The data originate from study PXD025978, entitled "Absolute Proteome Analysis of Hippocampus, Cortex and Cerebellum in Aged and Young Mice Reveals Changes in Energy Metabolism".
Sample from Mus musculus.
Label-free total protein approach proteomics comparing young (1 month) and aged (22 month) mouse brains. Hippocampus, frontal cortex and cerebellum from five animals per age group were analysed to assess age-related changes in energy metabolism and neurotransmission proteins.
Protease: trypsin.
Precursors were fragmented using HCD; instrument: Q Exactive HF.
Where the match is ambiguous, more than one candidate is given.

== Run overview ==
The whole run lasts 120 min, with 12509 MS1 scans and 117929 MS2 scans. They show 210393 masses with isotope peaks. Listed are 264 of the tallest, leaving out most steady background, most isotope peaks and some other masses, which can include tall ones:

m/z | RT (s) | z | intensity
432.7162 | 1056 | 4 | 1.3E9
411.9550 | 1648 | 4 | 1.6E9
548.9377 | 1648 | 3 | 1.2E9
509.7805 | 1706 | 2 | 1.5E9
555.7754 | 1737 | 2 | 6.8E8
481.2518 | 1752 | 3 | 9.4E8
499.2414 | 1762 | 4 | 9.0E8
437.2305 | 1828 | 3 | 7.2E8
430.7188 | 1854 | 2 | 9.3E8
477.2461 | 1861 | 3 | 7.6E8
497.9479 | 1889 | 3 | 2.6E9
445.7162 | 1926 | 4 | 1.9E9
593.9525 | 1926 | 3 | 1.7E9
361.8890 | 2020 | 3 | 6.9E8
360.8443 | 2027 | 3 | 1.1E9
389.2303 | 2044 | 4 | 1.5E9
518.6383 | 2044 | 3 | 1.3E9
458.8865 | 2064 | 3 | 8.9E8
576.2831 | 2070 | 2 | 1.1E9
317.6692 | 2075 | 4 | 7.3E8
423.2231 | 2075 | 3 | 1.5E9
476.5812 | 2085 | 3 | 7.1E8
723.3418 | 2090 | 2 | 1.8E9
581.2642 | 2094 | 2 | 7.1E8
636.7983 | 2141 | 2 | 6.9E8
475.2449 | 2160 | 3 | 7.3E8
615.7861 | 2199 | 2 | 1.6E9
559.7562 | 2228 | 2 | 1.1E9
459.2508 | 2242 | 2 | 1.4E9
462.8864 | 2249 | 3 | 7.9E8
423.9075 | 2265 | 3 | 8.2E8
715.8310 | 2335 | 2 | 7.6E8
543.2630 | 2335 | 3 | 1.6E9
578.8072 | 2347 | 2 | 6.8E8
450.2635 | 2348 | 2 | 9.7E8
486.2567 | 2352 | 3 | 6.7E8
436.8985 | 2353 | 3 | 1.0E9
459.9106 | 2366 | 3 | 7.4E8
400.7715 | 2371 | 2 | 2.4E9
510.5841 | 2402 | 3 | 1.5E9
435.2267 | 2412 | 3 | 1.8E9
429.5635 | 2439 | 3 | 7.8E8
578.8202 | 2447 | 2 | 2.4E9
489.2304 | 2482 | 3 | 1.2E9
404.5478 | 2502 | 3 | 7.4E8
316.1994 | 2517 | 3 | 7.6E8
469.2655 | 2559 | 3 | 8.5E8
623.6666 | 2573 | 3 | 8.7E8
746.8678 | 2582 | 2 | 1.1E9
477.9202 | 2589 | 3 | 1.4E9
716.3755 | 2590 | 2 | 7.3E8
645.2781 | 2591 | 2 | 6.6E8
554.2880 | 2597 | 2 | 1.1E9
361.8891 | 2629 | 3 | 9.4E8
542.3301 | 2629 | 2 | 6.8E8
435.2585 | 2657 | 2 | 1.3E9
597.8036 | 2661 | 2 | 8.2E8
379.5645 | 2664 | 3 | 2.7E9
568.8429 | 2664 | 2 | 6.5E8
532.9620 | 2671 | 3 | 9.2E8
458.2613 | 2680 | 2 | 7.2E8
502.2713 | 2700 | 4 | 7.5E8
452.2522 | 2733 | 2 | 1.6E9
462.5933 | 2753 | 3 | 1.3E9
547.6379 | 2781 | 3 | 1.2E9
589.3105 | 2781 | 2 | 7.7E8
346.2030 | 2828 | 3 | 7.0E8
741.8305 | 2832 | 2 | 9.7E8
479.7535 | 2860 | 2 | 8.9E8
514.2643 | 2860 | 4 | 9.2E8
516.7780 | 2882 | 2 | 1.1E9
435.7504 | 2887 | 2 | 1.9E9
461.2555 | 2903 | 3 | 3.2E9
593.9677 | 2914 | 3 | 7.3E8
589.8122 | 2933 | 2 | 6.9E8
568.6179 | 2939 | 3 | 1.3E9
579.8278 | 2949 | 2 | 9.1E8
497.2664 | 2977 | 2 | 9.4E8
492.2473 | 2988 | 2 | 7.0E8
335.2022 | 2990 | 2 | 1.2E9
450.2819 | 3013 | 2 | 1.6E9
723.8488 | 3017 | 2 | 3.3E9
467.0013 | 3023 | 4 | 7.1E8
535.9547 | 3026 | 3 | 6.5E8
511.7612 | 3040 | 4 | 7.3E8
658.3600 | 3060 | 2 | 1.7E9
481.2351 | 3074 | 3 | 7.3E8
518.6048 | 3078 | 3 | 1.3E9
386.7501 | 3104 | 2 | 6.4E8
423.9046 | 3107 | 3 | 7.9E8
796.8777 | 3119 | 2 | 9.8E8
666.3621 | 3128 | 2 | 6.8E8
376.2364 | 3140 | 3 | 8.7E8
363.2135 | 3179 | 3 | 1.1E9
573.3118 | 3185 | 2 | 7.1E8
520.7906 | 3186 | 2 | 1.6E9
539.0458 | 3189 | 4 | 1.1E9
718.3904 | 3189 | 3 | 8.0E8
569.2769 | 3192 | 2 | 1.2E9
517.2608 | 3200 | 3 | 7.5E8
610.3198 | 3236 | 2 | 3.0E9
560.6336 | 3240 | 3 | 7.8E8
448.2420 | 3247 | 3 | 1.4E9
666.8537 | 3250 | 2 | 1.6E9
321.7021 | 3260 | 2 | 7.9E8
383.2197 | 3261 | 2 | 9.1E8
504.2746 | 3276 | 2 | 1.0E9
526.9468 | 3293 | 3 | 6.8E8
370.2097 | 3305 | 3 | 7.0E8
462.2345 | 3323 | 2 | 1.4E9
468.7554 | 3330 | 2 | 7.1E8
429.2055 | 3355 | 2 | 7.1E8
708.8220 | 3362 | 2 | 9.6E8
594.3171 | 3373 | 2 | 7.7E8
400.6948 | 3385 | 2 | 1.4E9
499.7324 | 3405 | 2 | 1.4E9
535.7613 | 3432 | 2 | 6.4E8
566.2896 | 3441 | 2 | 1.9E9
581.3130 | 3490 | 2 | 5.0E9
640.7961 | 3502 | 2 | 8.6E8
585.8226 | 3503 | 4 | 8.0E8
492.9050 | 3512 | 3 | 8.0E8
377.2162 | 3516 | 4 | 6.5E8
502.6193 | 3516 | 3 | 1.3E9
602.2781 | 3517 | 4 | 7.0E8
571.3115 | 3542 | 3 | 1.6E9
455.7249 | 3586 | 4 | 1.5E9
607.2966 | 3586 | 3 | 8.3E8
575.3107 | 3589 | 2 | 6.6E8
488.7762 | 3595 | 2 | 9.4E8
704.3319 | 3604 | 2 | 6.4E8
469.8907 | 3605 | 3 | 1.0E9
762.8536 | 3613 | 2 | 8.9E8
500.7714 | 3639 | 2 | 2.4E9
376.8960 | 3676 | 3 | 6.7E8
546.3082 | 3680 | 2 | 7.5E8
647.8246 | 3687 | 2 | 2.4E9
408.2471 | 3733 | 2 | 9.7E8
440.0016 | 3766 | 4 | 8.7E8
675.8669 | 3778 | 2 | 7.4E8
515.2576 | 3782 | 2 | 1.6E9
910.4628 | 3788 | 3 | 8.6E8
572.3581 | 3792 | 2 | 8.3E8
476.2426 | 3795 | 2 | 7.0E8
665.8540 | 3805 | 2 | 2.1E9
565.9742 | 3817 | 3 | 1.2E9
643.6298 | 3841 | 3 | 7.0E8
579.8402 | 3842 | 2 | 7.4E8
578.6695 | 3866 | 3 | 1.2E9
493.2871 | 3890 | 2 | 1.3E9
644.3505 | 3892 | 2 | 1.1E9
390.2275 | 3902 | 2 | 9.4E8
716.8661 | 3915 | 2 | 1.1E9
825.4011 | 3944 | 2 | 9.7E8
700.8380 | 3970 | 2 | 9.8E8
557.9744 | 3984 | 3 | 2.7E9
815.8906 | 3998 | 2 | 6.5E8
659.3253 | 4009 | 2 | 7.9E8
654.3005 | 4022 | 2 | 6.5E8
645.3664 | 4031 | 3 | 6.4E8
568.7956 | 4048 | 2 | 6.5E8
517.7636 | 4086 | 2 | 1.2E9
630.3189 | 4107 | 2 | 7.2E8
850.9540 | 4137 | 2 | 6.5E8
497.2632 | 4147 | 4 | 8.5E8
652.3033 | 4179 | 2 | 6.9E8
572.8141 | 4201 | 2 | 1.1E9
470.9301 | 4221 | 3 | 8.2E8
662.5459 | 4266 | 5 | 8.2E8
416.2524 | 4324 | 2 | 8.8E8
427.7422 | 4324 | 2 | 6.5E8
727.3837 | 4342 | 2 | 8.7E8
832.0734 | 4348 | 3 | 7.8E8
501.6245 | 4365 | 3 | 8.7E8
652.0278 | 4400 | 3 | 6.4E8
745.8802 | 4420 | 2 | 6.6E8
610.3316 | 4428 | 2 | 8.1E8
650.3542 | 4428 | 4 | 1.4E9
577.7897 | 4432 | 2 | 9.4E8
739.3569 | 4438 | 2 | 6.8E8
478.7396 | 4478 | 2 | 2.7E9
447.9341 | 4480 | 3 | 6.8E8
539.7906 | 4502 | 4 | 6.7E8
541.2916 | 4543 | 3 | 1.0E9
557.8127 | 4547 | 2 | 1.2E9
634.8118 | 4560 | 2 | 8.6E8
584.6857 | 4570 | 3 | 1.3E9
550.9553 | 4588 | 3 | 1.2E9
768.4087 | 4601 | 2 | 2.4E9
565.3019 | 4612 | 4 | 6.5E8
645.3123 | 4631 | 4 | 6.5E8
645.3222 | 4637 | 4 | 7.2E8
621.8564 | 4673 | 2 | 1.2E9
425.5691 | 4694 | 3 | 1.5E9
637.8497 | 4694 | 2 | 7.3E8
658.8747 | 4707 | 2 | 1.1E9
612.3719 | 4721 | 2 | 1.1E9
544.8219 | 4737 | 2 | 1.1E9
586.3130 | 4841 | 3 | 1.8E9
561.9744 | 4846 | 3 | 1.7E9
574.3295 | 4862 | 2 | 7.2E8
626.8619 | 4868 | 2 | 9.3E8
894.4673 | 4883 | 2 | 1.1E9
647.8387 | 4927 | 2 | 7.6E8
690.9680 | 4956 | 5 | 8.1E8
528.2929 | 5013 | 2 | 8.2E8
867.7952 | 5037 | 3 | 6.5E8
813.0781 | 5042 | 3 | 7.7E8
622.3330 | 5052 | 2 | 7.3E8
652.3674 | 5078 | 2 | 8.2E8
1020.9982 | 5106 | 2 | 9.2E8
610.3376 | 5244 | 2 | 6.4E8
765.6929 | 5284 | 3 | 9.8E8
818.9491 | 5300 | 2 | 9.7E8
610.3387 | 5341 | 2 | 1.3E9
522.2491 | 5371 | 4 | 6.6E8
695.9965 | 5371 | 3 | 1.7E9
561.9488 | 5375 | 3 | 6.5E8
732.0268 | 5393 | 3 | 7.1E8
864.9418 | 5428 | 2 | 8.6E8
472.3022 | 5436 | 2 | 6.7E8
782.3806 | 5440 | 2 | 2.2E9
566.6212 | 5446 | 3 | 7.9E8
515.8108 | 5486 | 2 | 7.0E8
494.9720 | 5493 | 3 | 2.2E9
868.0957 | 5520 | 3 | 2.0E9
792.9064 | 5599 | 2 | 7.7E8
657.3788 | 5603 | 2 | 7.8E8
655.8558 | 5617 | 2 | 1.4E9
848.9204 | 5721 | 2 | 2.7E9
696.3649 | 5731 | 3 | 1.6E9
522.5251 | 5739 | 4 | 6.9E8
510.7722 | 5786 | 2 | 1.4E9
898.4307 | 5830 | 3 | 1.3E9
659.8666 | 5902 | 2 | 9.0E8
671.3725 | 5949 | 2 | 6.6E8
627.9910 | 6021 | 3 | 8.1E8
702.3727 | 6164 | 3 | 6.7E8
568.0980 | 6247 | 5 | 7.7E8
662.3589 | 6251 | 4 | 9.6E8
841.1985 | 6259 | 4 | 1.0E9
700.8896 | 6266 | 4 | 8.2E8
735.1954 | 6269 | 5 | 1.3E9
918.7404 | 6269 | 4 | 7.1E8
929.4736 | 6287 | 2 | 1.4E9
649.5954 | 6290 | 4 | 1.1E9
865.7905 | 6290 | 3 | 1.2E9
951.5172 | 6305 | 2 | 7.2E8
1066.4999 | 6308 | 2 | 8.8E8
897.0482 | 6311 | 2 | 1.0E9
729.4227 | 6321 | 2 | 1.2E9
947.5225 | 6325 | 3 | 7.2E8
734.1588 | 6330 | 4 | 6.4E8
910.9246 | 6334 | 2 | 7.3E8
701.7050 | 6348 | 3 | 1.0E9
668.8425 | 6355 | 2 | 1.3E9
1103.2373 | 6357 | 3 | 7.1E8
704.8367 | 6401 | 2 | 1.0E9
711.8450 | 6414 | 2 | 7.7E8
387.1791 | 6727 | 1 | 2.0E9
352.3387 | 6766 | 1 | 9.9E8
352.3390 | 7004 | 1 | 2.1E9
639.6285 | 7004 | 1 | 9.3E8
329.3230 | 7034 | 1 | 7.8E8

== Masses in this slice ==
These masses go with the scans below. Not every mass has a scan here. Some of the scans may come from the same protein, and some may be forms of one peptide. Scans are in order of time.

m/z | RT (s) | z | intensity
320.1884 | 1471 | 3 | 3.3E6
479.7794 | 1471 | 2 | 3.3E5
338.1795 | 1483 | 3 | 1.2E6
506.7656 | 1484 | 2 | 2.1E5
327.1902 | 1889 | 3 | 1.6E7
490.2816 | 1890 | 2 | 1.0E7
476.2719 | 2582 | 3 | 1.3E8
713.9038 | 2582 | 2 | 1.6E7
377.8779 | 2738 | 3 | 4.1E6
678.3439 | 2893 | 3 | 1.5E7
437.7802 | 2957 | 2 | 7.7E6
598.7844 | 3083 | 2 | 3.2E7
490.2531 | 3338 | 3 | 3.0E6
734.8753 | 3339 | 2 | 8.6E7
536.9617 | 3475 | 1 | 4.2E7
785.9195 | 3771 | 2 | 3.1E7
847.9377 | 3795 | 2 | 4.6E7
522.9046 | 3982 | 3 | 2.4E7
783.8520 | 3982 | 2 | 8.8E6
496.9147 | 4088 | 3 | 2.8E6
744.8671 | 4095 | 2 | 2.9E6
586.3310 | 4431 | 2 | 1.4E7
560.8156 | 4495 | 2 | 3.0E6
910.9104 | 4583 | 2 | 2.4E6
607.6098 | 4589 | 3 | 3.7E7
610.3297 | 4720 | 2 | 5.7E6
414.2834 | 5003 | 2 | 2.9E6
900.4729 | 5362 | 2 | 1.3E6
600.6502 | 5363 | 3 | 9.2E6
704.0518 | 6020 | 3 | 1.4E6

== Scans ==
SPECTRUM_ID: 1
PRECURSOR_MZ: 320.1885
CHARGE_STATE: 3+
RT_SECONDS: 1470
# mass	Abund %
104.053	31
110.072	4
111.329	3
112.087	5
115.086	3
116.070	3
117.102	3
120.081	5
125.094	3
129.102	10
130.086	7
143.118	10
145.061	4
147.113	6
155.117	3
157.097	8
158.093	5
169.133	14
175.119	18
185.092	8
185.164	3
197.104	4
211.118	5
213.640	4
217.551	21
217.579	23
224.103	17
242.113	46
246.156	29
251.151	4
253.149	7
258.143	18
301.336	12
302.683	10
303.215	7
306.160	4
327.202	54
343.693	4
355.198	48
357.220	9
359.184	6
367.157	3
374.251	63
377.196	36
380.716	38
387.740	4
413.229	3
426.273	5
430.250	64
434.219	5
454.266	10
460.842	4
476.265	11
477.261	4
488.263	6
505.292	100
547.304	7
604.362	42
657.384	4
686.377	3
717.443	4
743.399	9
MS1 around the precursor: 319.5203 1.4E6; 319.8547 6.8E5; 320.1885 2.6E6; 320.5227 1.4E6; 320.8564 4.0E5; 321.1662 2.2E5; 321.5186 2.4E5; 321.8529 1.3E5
Best candidate: PSGLVMARK, 0.99
From: Dual specificity mitogen-activated protein kinase kinase 1 (Map2k1, P31938)
Peak identities: 104.05 immonium M | 112.09 immonium R-NH3 | 129.10 y1-H2O | 130.09 y1-NH3 | 145.06 int SG | 147.11 y1 | 157.10 a2 | 185.09 b2 | 224.10 b3-H2O | 242.11 b3 | 253.15 y4^2+ | 258.14 int SGL | 302.68 y5^2+ | 303.22 y2 | 327.20 a4 | 355.20 b4 | 359.18 int MAR | 374.25 y3 | 387.74 y7^2+ | 426.27 a5 | 454.27 b5 | 488.26 y4-NH3 | 505.29 y4 | 604.36 y5 | 717.44 y6

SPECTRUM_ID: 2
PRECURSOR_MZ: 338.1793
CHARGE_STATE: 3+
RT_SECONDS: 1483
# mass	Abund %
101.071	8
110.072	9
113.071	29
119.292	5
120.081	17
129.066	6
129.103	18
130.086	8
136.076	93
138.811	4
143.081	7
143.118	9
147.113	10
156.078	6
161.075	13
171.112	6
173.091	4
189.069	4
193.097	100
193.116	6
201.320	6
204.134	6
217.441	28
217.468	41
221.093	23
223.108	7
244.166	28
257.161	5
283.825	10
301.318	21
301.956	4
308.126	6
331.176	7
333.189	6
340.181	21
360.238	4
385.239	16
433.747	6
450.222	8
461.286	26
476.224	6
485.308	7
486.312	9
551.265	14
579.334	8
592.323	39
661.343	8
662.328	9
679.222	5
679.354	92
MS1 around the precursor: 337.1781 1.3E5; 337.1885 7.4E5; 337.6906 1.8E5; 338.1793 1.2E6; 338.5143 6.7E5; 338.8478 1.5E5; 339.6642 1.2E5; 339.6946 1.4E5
Best candidate: LGYSMTRGK, 0.99
From: Tumor protein p63-regulated gene 1-like protein (Tprg1l, Q9DBS2)
Peak identities: 129.10 y1-H2O | 130.09 y1-NH3 | 136.08 immonium Y | 143.12 a2 | 147.11 y1 | 171.11 b2 | 193.10 int GY-CO | 204.13 y2 | 221.09 int GY | 308.13 int GYS | 331.18 y6-H2O^2+ | 340.18 y6^2+ | 360.24 y3 | 450.22 y8^2+ | 461.29 y4 | 592.32 y5 | 661.34 y6-H2O | 662.33 y6-NH3 | 679.35 y6

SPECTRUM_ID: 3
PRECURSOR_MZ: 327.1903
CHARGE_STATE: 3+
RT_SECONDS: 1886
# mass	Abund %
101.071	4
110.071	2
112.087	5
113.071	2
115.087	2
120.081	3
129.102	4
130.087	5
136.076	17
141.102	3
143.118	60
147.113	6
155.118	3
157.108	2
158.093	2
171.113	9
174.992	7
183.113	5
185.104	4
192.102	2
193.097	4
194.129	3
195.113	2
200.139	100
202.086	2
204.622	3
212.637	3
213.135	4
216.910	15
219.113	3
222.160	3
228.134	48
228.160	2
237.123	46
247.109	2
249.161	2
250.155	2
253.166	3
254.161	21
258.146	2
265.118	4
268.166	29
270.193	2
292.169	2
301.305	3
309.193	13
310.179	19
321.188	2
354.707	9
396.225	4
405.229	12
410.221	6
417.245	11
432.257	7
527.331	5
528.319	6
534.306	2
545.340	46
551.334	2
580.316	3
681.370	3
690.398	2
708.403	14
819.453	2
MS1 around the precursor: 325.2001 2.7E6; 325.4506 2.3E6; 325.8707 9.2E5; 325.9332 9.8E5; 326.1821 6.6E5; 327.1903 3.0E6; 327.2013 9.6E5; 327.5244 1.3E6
Best candidate: GLTYLREK, 0.99
From: Dual specificity mitogen-activated protein kinase kinase 1 (Map2k1, P31938)
Peak identities: 112.09 immonium R-NH3 | 129.10 y1-H2O | 130.09 y1-NH3 | 136.08 immonium Y | 143.12 a2 | 147.11 y1 | 171.11 b2 | 258.15 y2-H2O | 321.19 p-H2O^3+ | 354.71 y5^2+ | 396.23 y6-H2O^2+ | 405.23 y6^2+ | 432.26 y3 | 527.33 y4-H2O | 528.32 y4-NH3 | 534.31 int TYLR | 545.34 y4 | 690.40 y5-H2O | 708.40 y5

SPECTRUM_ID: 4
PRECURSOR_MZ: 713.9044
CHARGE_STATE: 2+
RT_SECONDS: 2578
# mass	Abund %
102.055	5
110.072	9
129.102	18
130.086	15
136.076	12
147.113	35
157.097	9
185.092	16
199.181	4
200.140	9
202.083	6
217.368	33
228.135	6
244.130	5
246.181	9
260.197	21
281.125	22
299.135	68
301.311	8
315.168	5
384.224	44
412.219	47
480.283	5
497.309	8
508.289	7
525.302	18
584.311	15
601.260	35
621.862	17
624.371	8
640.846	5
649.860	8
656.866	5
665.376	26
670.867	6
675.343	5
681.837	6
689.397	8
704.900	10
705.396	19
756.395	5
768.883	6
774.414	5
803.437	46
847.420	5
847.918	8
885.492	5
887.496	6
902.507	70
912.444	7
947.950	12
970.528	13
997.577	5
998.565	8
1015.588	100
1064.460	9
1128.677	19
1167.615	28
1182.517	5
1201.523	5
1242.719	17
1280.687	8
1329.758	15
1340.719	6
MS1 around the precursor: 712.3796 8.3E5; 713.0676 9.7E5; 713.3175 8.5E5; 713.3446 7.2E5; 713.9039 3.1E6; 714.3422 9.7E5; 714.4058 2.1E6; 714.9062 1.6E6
Best candidate: PSNILVNSRGEIK, 0.99
From: Dual specificity mitogen-activated protein kinase kinase 1 (Map2k1, P31938) (or a close relative)
Peak identities: 102.06 immonium E | 129.10 y1-H2O | 130.09 y1-NH3 | 147.11 y1 | 157.10 a2 | 185.09 b2 | 200.14 int NI-CO | 202.08 int SN | 228.14 int NI | 260.20 y2 | 281.13 b3-H2O | 299.14 b3 | 315.17 int SNI | 384.22 a4 | 412.22 b4 | 497.31 a5 | 525.30 b5 | 584.31 b11^2+ | 621.86 y11^2+ | 624.37 b6 | 640.85 b12^2+ | 656.87 y12-NH3^2+ | 665.38 y12^2+ | 689.40 y6 | 704.90 p-H2O^2+ | 705.40 p-NH3^2+ | 803.44 y7 | 902.51 y8 | 997.58 y9-H2O | 998.57 y9-NH3 | 1015.59 y9 | 1128.68 y10 | 1167.62 b11 | 1242.72 y11 | 1280.69 b12 | 1329.76 y12

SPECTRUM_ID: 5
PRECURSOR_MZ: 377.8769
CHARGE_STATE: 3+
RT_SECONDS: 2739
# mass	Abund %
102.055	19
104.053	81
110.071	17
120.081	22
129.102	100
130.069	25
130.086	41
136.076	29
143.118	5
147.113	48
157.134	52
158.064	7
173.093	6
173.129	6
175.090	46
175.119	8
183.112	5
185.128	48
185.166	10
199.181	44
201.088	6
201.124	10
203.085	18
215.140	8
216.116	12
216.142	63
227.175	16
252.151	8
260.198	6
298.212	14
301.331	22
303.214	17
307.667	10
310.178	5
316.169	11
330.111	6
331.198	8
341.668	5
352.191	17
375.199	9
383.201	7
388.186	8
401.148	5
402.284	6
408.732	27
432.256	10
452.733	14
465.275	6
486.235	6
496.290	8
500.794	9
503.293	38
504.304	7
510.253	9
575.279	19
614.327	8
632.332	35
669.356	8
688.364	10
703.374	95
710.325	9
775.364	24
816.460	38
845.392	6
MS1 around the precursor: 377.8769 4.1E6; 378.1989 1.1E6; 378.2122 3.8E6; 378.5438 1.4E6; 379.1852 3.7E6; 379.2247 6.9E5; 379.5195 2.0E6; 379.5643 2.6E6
Best candidate: MALLAEAERK, 0.99
From: Alpha-soluble NSF attachment protein (Napa, Q9DB05)
Peak identities: 102.06 immonium E | 104.05 immonium M | 129.10 y1-H2O | 130.09 y1-NH3 | 147.11 y1 | 157.13 int AL-CO | 173.09 int AE-CO | 175.09 a2 | 185.13 int AL | 199.18 int LL-CO | 201.09 int AE | 203.09 b2 | 227.18 int LL | 252.15 y4^2+ | 298.21 int ALL | 303.21 y2 | 307.67 y5-H2O^2+ | 316.17 b3 | 352.19 y6^2+ | 408.73 y7^2+ | 432.26 y3 | 465.28 y8^2+ | 500.79 y9^2+ | 503.29 y4 | 614.33 y5-H2O | 632.33 y5 | 703.37 y6 | 816.46 y7

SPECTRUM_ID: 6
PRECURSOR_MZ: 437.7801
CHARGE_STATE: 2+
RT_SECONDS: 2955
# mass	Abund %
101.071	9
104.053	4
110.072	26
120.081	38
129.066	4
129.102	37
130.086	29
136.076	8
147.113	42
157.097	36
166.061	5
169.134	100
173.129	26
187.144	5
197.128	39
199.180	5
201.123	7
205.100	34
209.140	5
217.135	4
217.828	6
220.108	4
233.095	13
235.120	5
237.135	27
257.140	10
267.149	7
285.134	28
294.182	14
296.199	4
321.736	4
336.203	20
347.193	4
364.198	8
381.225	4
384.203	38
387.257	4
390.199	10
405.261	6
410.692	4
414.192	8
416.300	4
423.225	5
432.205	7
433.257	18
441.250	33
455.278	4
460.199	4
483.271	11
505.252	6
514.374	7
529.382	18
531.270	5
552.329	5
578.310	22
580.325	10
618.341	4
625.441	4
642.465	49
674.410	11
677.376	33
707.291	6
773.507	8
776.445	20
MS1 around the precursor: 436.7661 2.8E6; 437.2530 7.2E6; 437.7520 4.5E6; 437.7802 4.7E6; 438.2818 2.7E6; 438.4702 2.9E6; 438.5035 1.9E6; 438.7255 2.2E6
Best candidate: TMLLRIK, 0.95
From: Alpha-soluble NSF attachment protein (Napa, Q9DB05) (or a close relative)
Peak identities: 104.05 immonium M | 129.10 y1-H2O | 130.09 y1-NH3 | 147.11 y1 | 205.10 a2 | 233.10 b2 | 321.74 y5^2+ | 387.26 y6^2+ | 416.30 y3 | 441.25 b4-H2O | 529.38 y4 | 625.44 y5-NH3 | 642.47 y5 | 773.51 y6

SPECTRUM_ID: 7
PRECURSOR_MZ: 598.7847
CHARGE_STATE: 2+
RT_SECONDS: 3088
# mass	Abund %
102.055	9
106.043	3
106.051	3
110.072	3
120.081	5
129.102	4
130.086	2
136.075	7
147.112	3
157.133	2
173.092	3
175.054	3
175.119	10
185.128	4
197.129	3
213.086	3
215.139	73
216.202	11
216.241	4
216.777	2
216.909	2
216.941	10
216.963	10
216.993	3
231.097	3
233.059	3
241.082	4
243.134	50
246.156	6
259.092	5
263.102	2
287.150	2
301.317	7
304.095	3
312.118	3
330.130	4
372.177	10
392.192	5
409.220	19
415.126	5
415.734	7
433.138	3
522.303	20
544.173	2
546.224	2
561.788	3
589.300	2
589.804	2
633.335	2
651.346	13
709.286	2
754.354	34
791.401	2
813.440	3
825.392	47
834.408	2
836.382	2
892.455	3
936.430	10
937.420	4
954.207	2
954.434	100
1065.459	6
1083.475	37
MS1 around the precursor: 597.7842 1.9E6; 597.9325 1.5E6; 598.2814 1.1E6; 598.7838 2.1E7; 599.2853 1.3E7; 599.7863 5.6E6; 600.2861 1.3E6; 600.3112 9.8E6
Best candidate: IEEACEIYAR, 0.99
From: Alpha-soluble NSF attachment protein (Napa, Q9DB05)
Peak identities: 102.06 immonium E | 136.08 immonium Y | 175.05 int AC | 175.12 y1 | 215.14 a2 | 231.10 int EE-CO | 233.06 int CE | 241.08 int EE-H2O | 243.13 b2 | 246.16 y2 | 259.09 int EE | 304.10 int EAC | 312.12 int EEA-H2O | 330.13 int EEA | 372.18 b3 | 392.19 y3-NH3 | 409.22 y3 | 433.14 int EEAC | 522.30 y4 | 546.22 b5 | 633.34 y5-H2O | 651.35 y5 | 754.35 y6 | 825.39 y7 | 936.43 y8-H2O | 954.43 y8 | 1065.46 y9-H2O | 1083.48 y9

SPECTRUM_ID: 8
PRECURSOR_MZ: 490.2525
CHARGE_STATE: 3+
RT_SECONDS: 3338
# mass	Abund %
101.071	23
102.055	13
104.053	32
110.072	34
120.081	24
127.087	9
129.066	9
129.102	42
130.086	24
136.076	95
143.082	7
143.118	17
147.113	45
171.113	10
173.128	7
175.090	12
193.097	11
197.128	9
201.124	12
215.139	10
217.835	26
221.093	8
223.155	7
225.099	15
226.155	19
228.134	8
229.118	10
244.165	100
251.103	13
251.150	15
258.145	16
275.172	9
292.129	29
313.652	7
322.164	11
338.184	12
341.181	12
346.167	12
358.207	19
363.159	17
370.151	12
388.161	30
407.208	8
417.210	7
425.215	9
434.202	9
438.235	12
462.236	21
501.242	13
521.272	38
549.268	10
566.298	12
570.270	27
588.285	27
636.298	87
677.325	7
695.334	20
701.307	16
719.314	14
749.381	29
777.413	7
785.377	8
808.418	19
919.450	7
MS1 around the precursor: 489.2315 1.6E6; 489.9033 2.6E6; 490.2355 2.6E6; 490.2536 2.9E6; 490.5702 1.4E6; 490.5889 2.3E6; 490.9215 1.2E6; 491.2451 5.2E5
Best candidate: VAGYAAQLEQYQK, 0.99
From: Alpha-soluble NSF attachment protein (Napa, Q9DB05)
Peak identities: 101.07 immonium Q | 102.06 immonium E | 129.10 y1-H2O | 130.09 y1-NH3 | 136.08 immonium Y | 143.12 a2 | 147.11 y1 | 171.11 b2 | 228.13 b3 | 258.15 y2-NH3 | 275.17 y2 | 292.13 int AGY | 434.20 int YAAQ | 438.24 y3 | 462.24 b5 | 549.27 y4-NH3 | 566.30 y4 | 677.33 y5-H2O | 695.33 y5 | 808.42 y6 | 919.45 y7-NH3
Probably co-isolated: YSHISMLDYNPK, 3+, precursor 489.90. Ions: 244.17 y2 | 251.10 b2 | 358.21 y3 | 388.16 b3 | 501.24 b4 | 521.27 y4 | 636.30 y5 | 719.31 b6 | 749.38 y6

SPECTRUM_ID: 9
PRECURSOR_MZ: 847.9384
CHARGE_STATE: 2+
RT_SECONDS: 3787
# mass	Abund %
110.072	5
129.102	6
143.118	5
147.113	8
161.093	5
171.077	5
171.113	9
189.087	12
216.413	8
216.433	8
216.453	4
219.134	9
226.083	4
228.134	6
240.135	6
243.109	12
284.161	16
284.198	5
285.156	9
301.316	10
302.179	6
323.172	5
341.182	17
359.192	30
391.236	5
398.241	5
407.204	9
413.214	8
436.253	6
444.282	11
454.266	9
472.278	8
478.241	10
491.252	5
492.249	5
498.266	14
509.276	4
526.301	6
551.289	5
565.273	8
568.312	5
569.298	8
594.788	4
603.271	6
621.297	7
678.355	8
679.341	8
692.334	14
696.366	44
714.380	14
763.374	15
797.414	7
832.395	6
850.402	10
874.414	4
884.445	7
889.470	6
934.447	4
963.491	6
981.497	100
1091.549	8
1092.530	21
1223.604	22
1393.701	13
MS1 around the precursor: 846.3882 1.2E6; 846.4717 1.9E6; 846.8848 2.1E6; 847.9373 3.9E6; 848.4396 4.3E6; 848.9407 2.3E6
Best candidate: STIGLNQPSTPTHAASI, 0.99
From: Dual specificity mitogen-activated protein kinase kinase 1 (Map2k1, P31938)
Peak identities: 110.07 immonium H | 143.12 int IG-CO | 161.09 a2 | 171.08 b2-H2O | 171.11 int IG | 189.09 b2 | 219.13 y2 | 228.13 int LN | 243.11 int NQ | 284.16 b3-H2O | 284.20 int IGL | 285.16 int GLN | 341.18 b4-H2O | 359.19 b4 | 398.24 int IGLN | 407.20 int PTHA | 413.21 int GLNQ | 444.28 a5 | 454.27 b5-H2O | 472.28 b5 | 478.24 int PTHAA | 491.25 y10^2+ | 498.27 y5 | 565.27 int PTHAAS | 568.31 b6-H2O | 621.30 int PSTPTH | 678.36 y7-H2O | 696.37 y7 | 714.38 b7 | 797.41 y8 | 884.45 y9 | 963.49 y10-H2O | 981.50 y10 | 1091.55 y11-H2O | 1092.53 y11-NH3 | 1223.60 y12 | 1393.70 y14

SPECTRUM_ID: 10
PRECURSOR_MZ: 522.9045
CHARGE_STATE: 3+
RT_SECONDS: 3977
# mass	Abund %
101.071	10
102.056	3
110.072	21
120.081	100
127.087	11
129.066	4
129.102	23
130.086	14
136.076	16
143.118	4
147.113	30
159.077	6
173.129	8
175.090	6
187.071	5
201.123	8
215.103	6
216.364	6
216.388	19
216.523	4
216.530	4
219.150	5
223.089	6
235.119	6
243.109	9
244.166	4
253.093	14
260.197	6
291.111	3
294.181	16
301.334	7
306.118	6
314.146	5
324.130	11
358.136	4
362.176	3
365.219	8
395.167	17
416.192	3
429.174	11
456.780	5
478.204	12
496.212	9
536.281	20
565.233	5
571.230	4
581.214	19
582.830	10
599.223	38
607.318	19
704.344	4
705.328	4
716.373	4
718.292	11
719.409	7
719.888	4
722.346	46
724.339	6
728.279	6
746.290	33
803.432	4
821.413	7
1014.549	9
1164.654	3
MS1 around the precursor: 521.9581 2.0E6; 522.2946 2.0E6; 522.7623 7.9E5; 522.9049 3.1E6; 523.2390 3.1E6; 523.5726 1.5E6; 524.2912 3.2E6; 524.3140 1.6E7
Best candidate: HDAATCFVDAGNAFK, 0.99
From: Alpha-soluble NSF attachment protein (Napa, Q9DB05)
Peak identities: 101.07 int AG-CO | 110.07 immonium H | 120.08 immonium F | 129.07 int AG | 129.10 y1-H2O | 130.09 y1-NH3 | 147.11 y1 | 159.08 int DA-CO | 187.07 int DA | 215.10 int VD | 243.11 int AGN | 253.09 b2 | 291.11 b6-H2O^2+ | 294.18 y2 | 306.12 b3-H2O | 314.15 int AGNA | 324.13 b3 | 358.14 int DAGN | 365.22 y3 | 395.17 b4 | 478.20 b5-H2O | 496.21 b5 | 536.28 y5 | 571.23 a6 | 581.21 b6-H2O | 599.22 b6 | 607.32 y6 | 718.29 a7 | 722.35 y7 | 728.28 b7-H2O | 746.29 b7 | 821.41 y8

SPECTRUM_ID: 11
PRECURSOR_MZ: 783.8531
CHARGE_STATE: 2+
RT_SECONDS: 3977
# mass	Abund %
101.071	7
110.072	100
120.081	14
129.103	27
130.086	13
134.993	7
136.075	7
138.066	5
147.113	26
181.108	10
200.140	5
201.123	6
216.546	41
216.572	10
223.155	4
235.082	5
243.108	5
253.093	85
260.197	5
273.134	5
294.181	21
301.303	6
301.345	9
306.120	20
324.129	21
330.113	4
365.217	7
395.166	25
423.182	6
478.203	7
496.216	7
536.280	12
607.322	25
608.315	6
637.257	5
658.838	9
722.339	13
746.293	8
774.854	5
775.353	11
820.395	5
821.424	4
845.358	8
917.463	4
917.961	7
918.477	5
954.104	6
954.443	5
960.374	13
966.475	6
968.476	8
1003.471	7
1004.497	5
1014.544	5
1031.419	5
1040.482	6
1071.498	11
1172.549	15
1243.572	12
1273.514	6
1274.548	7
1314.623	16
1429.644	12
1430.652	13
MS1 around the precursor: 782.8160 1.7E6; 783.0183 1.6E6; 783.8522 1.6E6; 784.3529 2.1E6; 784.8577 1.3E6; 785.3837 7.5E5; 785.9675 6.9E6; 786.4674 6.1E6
The same neutral mass as scan 10, in a different charge state and at about the same time. The peaks in common include that scan's b7, y1, y2, y3, y5, y6, y7 and y8.
Best candidate: HDAATCFVDAGNAFK, 0.99
From: Alpha-soluble NSF attachment protein (Napa, Q9DB05)
Peak identities: 110.07 immonium H | 120.08 immonium F | 129.10 y1-H2O | 130.09 y1-NH3 | 147.11 y1 | 235.08 b2-H2O | 243.11 int AGN | 253.09 b2 | 294.18 y2 | 306.12 b3-H2O | 324.13 b3 | 365.22 y3 | 395.17 b4 | 423.18 b8^2+ | 478.20 b5-H2O | 496.22 b5 | 536.28 y5 | 607.32 y6 | 637.26 b13^2+ | 722.34 y7 | 746.29 b7 | 774.85 p-H2O^2+ | 775.35 p-NH3^2+ | 821.42 y8 | 845.36 b8 | 960.37 b9 | 968.48 y9 | 1031.42 b10 | 1071.50 y10 | 1172.55 y11 | 1243.57 y12 | 1273.51 b13 | 1314.62 y13 | 1429.64 y14 | 1430.65 y14 M+1

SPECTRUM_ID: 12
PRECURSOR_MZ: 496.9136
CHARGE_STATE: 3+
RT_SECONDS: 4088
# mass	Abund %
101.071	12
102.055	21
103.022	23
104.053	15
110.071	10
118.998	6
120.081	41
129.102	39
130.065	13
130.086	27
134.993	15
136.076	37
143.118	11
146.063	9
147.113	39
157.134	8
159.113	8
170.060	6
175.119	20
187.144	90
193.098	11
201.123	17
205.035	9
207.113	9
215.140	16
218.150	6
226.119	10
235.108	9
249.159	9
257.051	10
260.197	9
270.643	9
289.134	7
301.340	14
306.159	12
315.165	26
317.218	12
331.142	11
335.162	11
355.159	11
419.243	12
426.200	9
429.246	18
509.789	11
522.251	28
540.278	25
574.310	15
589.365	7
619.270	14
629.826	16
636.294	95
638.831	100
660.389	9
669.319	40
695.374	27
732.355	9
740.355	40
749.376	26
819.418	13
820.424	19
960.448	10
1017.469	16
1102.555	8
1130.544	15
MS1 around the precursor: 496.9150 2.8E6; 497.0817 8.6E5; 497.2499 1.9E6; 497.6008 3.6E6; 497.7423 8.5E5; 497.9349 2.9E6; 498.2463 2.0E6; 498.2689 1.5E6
Best candidate: KADPQEAINCLMR, 0.99
From: Alpha-soluble NSF attachment protein (Napa, Q9DB05)
Peak identities: 101.07 immonium Q | 102.06 immonium E | 104.05 immonium M | 175.12 y1 | 270.64 b5^2+ | 289.13 y2-NH3 | 306.16 y2 | 315.17 b3 | 331.14 int INC | 335.16 b6^2+ | 355.16 int PQE | 419.24 y3 | 426.20 int PQEA | 522.25 y4 | 540.28 b5 | 619.27 y5-NH3 | 636.29 y5 | 669.32 b6 | 732.36 y6-NH3 | 740.36 b7 | 749.38 y6

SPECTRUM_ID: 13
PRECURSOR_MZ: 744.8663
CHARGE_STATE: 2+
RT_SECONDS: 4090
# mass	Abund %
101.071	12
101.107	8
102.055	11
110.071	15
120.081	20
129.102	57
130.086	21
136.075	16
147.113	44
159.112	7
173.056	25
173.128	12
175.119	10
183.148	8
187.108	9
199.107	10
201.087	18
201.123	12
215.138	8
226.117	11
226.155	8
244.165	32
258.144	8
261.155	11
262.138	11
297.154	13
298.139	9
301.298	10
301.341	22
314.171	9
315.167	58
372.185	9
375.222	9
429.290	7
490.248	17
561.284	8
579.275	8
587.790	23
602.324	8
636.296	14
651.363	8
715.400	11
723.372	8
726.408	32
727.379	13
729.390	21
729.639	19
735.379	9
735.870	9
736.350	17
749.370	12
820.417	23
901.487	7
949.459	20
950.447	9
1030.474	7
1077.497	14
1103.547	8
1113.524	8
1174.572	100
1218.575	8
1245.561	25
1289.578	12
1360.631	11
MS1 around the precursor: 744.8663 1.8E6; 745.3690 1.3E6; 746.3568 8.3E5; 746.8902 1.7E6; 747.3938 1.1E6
The same neutral mass as scan 12, at another charge and at about the same time. The peaks in common include that scan's b3, y1 and y5.
Best candidate: KADPQEAINCLMR, 0.99
From: Alpha-soluble NSF attachment protein (Napa, Q9DB05)
Peak identities: 101.07 immonium Q | 101.11 a1 | 102.06 immonium E | 175.12 y1 | 297.15 b3-H2O | 298.14 b3-NH3 | 314.17 int EAI | 315.17 b3 | 579.28 y10-NH3^2+ | 587.79 y10^2+ | 636.30 y5 | 735.87 p-H2O^2+ | 736.35 p-NH3^2+ | 820.42 y7 | 949.46 y8 | 1174.57 y10 | 1360.63 y12

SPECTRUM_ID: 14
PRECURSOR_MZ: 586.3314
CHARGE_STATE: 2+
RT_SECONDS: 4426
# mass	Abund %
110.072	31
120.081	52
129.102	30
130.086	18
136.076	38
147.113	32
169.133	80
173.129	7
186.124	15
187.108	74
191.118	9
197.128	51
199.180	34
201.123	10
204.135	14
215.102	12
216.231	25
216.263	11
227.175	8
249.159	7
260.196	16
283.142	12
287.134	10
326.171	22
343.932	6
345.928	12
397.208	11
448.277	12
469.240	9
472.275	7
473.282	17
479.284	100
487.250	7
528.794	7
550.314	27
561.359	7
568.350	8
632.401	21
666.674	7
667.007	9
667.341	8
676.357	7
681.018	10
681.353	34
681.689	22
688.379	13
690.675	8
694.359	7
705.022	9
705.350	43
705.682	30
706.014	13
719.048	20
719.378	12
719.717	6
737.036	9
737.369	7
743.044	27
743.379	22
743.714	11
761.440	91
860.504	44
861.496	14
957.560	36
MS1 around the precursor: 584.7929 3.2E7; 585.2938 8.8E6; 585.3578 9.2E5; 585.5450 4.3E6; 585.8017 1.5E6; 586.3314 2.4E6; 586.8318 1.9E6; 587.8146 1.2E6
Best candidate: DVPVEALTTVK, 0.90
Peak identities: 129.10 y1-H2O | 130.09 y1-NH3 | 147.11 y1 | 187.11 a2 | 215.10 b2 | 326.17 int PVE | 397.21 int PVEA | 448.28 y4 | 479.28 y9^2+ | 561.36 y5 | 632.40 y6 | 761.44 y7 | 860.50 y8 | 957.56 y9

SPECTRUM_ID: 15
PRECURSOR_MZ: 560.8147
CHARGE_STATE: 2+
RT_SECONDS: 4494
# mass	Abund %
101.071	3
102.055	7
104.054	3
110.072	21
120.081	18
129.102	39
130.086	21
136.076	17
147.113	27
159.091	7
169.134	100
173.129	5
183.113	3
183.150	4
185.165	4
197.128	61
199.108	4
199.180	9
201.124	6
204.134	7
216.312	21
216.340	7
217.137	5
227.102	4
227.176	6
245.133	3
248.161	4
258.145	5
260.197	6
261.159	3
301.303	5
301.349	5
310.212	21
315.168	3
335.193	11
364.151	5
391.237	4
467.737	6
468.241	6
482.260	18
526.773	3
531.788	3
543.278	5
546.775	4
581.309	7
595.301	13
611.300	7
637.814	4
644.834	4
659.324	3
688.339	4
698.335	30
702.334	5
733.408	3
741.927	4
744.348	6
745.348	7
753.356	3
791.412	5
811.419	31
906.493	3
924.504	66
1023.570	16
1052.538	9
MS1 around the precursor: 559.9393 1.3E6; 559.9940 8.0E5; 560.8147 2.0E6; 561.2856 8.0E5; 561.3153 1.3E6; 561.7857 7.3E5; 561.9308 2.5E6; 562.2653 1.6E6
Best candidate: PVLLSEFSTK, 0.99
From: Protein phosphatase 1 regulatory inhibitor subunit 16B (Ppp1r16b, Q8VHQ3)
Peak identities: 102.06 immonium E | 120.08 immonium F | 129.10 y1-H2O | 130.09 y1-NH3 | 147.11 y1 | 169.13 a2 | 173.13 int LS-CO | 183.11 int LS-H2O | 197.13 b2 | 199.18 int LL-CO | 201.12 int LS | 227.18 int LL | 248.16 y2 | 310.21 b3 | 335.19 y3 | 364.15 int SEF | 482.26 y4 | 611.30 y5 | 698.34 y6 | 811.42 y7 | 906.49 y8-H2O | 924.50 y8 | 1023.57 y9

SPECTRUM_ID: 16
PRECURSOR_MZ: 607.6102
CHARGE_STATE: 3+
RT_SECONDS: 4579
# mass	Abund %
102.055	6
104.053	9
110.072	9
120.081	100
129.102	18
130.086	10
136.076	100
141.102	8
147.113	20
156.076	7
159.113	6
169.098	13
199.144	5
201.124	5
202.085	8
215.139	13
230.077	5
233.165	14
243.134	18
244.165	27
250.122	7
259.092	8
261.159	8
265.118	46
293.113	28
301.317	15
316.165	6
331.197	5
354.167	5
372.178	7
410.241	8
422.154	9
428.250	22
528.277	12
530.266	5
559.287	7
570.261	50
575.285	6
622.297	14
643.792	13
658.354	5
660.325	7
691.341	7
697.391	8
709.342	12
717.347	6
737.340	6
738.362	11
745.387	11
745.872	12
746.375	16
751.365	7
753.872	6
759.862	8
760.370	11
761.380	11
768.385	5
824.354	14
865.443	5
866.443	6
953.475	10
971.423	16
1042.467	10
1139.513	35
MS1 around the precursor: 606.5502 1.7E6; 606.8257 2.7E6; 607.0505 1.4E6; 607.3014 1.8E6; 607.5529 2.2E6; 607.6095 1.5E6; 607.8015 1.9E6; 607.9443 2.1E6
Best candidate: YEELFPAFSDSRECK, 0.99
From: Alpha-soluble NSF attachment protein (Napa, Q9DB05)
Peak identities: 102.06 immonium E | 120.08 immonium F | 129.10 y1-H2O | 130.09 y1-NH3 | 136.08 immonium Y | 141.10 int PA-CO | 147.11 y1 | 169.10 int PA | 215.14 int EL-CO | 233.17 int LF-CO | 243.13 int EL | 250.12 y2 | 259.09 int EE | 261.16 int LF | 265.12 a2 | 293.11 b2 | 316.17 int FPA | 354.17 int EEL-H2O | 372.18 int EEL | 422.15 b3 | 570.26 y10^2+ | 622.30 y5 | 643.79 y11^2+ | 824.35 y7 | 971.42 y8 | 1042.47 y9 | 1139.51 y10

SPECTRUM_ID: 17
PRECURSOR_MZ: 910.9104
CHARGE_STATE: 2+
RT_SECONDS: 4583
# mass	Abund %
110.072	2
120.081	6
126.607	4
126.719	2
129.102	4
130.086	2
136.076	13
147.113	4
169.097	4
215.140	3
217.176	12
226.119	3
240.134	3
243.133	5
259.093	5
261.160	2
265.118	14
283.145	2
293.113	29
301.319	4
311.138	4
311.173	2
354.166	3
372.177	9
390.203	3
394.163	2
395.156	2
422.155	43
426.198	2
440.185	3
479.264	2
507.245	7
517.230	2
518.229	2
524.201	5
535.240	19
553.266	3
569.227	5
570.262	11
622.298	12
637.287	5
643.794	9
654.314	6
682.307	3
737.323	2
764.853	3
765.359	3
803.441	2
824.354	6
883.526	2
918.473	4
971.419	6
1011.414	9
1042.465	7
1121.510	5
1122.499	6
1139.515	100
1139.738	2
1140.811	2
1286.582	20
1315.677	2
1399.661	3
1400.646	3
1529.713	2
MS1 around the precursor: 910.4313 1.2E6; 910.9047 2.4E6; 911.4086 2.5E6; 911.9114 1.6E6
The same neutral mass as scan 16, in a different charge state and at about the same time. Recurring here: that scan's y1, y5, y7, y8, y9, y10, y10^2+ and y11^2+.
Best candidate: YEELFPAFSDSRECK, 0.99
From: Alpha-soluble NSF attachment protein (Napa, Q9DB05)
Peak identities: 120.08 immonium F | 129.10 y1-H2O | 130.09 y1-NH3 | 136.08 immonium Y | 147.11 y1 | 169.10 int PA | 215.14 int EL-CO | 243.13 int EL | 259.09 int EE | 261.16 int LF | 265.12 a2 | 293.11 b2 | 354.17 int EEL-H2O | 372.18 int EEL | 390.20 int ELF | 394.16 a3 | 422.16 b3 | 507.25 a4 | 517.23 b4-H2O | 535.24 b4 | 570.26 y10^2+ | 622.30 y5 | 643.79 y11^2+ | 654.31 a5 | 682.31 b5 | 737.32 y6 | 764.85 y13^2+ | 765.36 y13^2+ M+1 | 824.35 y7 | 971.42 y8 | 1042.47 y9 | 1121.51 y10-H2O | 1139.52 y10 | 1399.66 y12

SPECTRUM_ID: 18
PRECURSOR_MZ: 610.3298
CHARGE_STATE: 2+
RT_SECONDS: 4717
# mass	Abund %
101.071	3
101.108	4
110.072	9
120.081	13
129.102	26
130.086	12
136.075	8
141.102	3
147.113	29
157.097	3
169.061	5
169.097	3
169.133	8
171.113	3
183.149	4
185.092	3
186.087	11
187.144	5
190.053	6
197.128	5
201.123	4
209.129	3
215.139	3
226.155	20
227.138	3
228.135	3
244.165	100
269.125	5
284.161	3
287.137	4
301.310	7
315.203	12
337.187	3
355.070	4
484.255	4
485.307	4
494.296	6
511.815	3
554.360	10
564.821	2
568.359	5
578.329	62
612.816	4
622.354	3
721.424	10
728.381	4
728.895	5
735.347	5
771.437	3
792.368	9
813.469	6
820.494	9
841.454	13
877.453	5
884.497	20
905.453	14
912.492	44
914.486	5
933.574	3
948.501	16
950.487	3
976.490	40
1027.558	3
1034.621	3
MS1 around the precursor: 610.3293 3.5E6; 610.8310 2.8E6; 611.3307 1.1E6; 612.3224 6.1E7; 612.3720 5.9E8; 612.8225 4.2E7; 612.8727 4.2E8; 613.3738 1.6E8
Best candidate: [Acetyl]-M[Oxidation]FRIEGLAPK, 0.99
From: Mitochondrial import receptor subunit TOM5 homolog (Tomm5, B1AXP6)
Peak identities: 101.11 immonium K | 120.08 immonium F | 129.10 y1-H2O | 130.09 y1-NH3 | 147.11 y1 | 190.05 b1 | 226.16 y2-H2O | 227.14 y2-NH3 | 244.17 y2 | 315.20 y3 | 485.31 y5 | 578.33 p-CH4SO^2+ | 735.35 b5 | 792.37 b6 | 841.45 b7-CH4SO | 877.45 a7 | 905.45 b7 | 912.49 b8-CH4SO | 948.50 a8 | 976.49 b8
Probably co-isolated: GQTLVVQFTVK, 2+, precursor 610.36. Ions: 186.09 b2 | 287.14 b3 | 494.30 y4 | 622.35 y5 | 721.42 y6 | 820.49 y7 | 933.57 y8 | 1034.62 y9

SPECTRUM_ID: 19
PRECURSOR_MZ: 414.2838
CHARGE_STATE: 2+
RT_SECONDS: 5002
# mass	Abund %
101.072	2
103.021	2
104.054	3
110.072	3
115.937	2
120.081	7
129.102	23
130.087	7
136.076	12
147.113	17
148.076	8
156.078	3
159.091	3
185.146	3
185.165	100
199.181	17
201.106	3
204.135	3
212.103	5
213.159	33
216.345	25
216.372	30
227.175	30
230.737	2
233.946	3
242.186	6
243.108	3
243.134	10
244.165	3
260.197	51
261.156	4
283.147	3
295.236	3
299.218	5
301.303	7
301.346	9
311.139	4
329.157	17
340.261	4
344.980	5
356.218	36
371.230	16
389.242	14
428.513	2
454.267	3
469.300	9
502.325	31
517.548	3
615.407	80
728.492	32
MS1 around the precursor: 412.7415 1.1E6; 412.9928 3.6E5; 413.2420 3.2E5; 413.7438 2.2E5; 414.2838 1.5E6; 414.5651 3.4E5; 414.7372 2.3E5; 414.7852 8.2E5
Best candidate: VLLLELK, 0.99
From: Protein phosphatase 1 regulatory inhibitor subunit 16B (Ppp1r16b, Q8VHQ3)
Peak identities: 129.10 y1-H2O | 130.09 y1-NH3 | 147.11 y1 | 185.17 a2 | 199.18 int LL-CO | 213.16 b2 | 227.18 int LL | 242.19 y2-H2O | 243.13 int LE | 260.20 y2 | 340.26 int LLL | 356.22 int LLE | 371.23 y3-H2O | 389.24 y3 | 469.30 int LLLE | 502.33 y4 | 615.41 y5 | 728.49 y6

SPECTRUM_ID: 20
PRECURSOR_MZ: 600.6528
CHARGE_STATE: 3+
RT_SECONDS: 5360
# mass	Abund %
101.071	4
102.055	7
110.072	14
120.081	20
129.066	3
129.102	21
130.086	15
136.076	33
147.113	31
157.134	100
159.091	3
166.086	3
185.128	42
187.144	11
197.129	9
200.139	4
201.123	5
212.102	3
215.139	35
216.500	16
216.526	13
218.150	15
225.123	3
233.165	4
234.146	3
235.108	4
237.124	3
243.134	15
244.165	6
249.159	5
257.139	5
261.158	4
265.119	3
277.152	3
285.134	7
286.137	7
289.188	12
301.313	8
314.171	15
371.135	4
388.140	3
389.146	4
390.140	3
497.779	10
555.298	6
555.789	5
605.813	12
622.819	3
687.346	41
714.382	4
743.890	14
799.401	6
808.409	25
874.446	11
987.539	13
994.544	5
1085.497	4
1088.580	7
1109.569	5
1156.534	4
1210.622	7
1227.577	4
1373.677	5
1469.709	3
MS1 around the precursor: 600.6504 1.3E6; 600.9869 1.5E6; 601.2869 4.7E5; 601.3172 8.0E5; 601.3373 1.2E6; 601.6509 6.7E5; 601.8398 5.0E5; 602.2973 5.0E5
Best candidate: AIEIYTDMGRFTIAAK, 0.99
From: Alpha-soluble NSF attachment protein (Napa, Q9DB05)
Peak identities: 102.06 immonium E | 120.08 immonium F | 129.10 y1-H2O | 130.09 y1-NH3 | 136.08 immonium Y | 147.11 y1 | 157.13 a2 | 185.13 b2 | 187.14 int TI-CO | 197.13 int TI-H2O | 200.14 y2-H2O | 201.12 y2-NH3 | 215.14 int TI | 218.15 y2 | 225.12 int IE-H2O | 237.12 int YT-CO | 243.13 int IE | 249.16 int IY-CO | 265.12 int YT | 277.15 int IY | 289.19 y3 | 314.17 b3 | 497.78 y9^2+ | 605.81 y11^2+ | 687.35 y12^2+ | 743.89 y13^2+ | 799.40 y14-H2O^2+ | 808.41 y14^2+ | 994.54 y9 | 1109.57 y10 | 1210.62 y11 | 1373.68 y12

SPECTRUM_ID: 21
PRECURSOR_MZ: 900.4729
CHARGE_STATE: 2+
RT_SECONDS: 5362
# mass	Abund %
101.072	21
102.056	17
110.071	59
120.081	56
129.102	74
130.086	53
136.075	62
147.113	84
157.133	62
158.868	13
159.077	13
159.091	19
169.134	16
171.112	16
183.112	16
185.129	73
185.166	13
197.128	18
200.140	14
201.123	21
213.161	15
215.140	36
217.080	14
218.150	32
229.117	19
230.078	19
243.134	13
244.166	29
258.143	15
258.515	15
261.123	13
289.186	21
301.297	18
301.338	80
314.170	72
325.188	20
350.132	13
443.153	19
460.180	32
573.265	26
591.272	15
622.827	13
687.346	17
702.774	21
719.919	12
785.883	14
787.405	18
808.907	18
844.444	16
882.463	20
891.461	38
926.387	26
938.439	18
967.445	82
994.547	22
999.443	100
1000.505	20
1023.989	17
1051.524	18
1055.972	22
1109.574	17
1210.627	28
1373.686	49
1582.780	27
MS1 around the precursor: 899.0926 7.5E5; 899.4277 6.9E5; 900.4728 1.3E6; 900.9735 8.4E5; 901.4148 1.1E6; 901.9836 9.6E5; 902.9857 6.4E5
Same neutral mass as scan 20, in a different charge state and at about the same time. Recurring here: that scan's y1, y2, y3, y9, y10, y11, y12 and y12^2+.
Best candidate: AIEIYTDMGRFTIAAK, 0.99
From: Alpha-soluble NSF attachment protein (Napa, Q9DB05)
Peak identities: 102.06 immonium E | 120.08 immonium F | 129.10 y1-H2O | 130.09 y1-NH3 | 136.08 immonium Y | 147.11 y1 | 157.13 a2 | 185.13 b2 | 200.14 y2-H2O | 201.12 y2-NH3 | 218.15 y2 | 289.19 y3 | 314.17 b3 | 687.35 y12^2+ | 891.46 p-H2O^2+ | 994.55 y9 | 1109.57 y10 | 1210.63 y11 | 1373.69 y12 | 1582.78 b14

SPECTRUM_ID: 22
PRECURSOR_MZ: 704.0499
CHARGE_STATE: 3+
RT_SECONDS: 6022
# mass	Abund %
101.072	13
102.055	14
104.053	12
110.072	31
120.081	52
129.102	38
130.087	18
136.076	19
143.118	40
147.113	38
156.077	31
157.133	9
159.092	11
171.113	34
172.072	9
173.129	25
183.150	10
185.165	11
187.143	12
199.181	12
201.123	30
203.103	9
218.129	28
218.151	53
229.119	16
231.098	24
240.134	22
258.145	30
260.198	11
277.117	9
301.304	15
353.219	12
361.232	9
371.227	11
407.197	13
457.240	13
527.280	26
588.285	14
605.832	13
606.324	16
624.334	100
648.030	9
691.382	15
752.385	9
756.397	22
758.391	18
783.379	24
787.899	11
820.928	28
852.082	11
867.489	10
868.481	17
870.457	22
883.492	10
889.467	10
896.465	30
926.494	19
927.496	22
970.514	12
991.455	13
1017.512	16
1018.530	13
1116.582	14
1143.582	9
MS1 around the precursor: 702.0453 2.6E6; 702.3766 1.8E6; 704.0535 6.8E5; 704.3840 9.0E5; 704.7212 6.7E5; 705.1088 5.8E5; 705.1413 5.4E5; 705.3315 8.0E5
Best candidate: GLSLVEMAVGRYPIPPPDAK, 0.99
From: Dual specificity mitogen-activated protein kinase kinase 1 (Map2k1, P31938)
Peak identities: 102.06 immonium E | 104.05 immonium M | 129.10 y1-H2O | 130.09 y1-NH3 | 136.08 immonium Y | 143.12 a2 | 147.11 y1 | 171.11 b2 | 201.12 y2-NH3 | 218.15 y2 | 229.12 int VE | 240.13 b3-H2O | 258.15 b3 | 353.22 b4-H2O | 371.23 b4 | 527.28 y5 | 605.83 y11^2+ | 606.32 y6-H2O | 624.33 y6 | 756.40 y14^2+ | 820.93 y15^2+ | 870.46 y16^2+ | 970.51 y18^2+ | 1018.53 y19-NH3^2+

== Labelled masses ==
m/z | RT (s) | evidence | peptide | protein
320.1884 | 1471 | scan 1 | PSGLVMARK | Map2k1
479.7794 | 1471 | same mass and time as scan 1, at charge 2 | PSGLVMARK | Map2k1
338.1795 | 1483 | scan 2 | LGYSMTRGK | Tprg1l
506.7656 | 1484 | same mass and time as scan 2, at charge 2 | LGYSMTRGK | Tprg1l
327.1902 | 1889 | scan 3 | GLTYLREK | Map2k1
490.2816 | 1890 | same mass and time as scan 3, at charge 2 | GLTYLREK | Map2k1
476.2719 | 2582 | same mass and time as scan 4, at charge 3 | PSNILVNSRGEIK | Map2k1 (or a close relative)
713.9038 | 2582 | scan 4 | PSNILVNSRGEIK | Map2k1 (or a close relative)
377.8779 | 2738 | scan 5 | MALLAEAERK | Napa
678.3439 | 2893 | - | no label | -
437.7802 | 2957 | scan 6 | TMLLRIK | Napa (or a close relative)
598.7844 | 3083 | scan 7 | IEEACEIYAR | Napa
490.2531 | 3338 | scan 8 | VAGYAAQLEQYQK | Napa
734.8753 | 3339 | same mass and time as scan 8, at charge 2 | VAGYAAQLEQYQK | Napa
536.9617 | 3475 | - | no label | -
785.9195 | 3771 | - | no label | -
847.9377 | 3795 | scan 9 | STIGLNQPSTPTHAASI | Map2k1
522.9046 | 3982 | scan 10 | HDAATCFVDAGNAFK | Napa
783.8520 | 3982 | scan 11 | HDAATCFVDAGNAFK | Napa
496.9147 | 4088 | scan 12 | KADPQEAINCLMR | Napa
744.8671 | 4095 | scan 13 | KADPQEAINCLMR | Napa
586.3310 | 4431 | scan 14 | DVPVEALTTVK | -
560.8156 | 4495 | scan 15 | PVLLSEFSTK | Ppp1r16b
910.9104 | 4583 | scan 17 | YEELFPAFSDSRECK | Napa
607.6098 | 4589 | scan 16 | YEELFPAFSDSRECK | Napa
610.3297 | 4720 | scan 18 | [Acetyl]-M[Oxidation]FRIEGLAPK | Tomm5
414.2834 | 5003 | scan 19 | VLLLELK | Ppp1r16b
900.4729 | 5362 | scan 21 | AIEIYTDMGRFTIAAK | Napa
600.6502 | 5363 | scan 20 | AIEIYTDMGRFTIAAK | Napa
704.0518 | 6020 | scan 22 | GLSLVEMAVGRYPIPPPDAK | Map2k1

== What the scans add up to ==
- Scans 1, 3, 4, 9 and 22: 5 peptides of Dual specificity mitogen-activated protein kinase kinase 1 (Map2k1, P31938). These scans cover residues 89-97, 176-183, 193-205, 250-269 and 377-393 of its 393 residues. 1 of the peptides could also come from a close relative.
- Scans 5, 6, 7, 8, 10, 11, 12, 13, 16, 17, 20 and 21: 8 peptides of Alpha-soluble NSF attachment protein (Napa, Q9DB05). These scans cover residues 11-20, 38-47, 79-122, 168-180, 228-242 and 278-284 of its 295 residues. 1 of the peptides could also come from a close relative.
- Scans 15 and 19: 2 peptides of Protein phosphatase 1 regulatory inhibitor subunit 16B (Ppp1r16b, Q8VHQ3). These scans cover residues 309-315 and 406-415 of its 568 residues.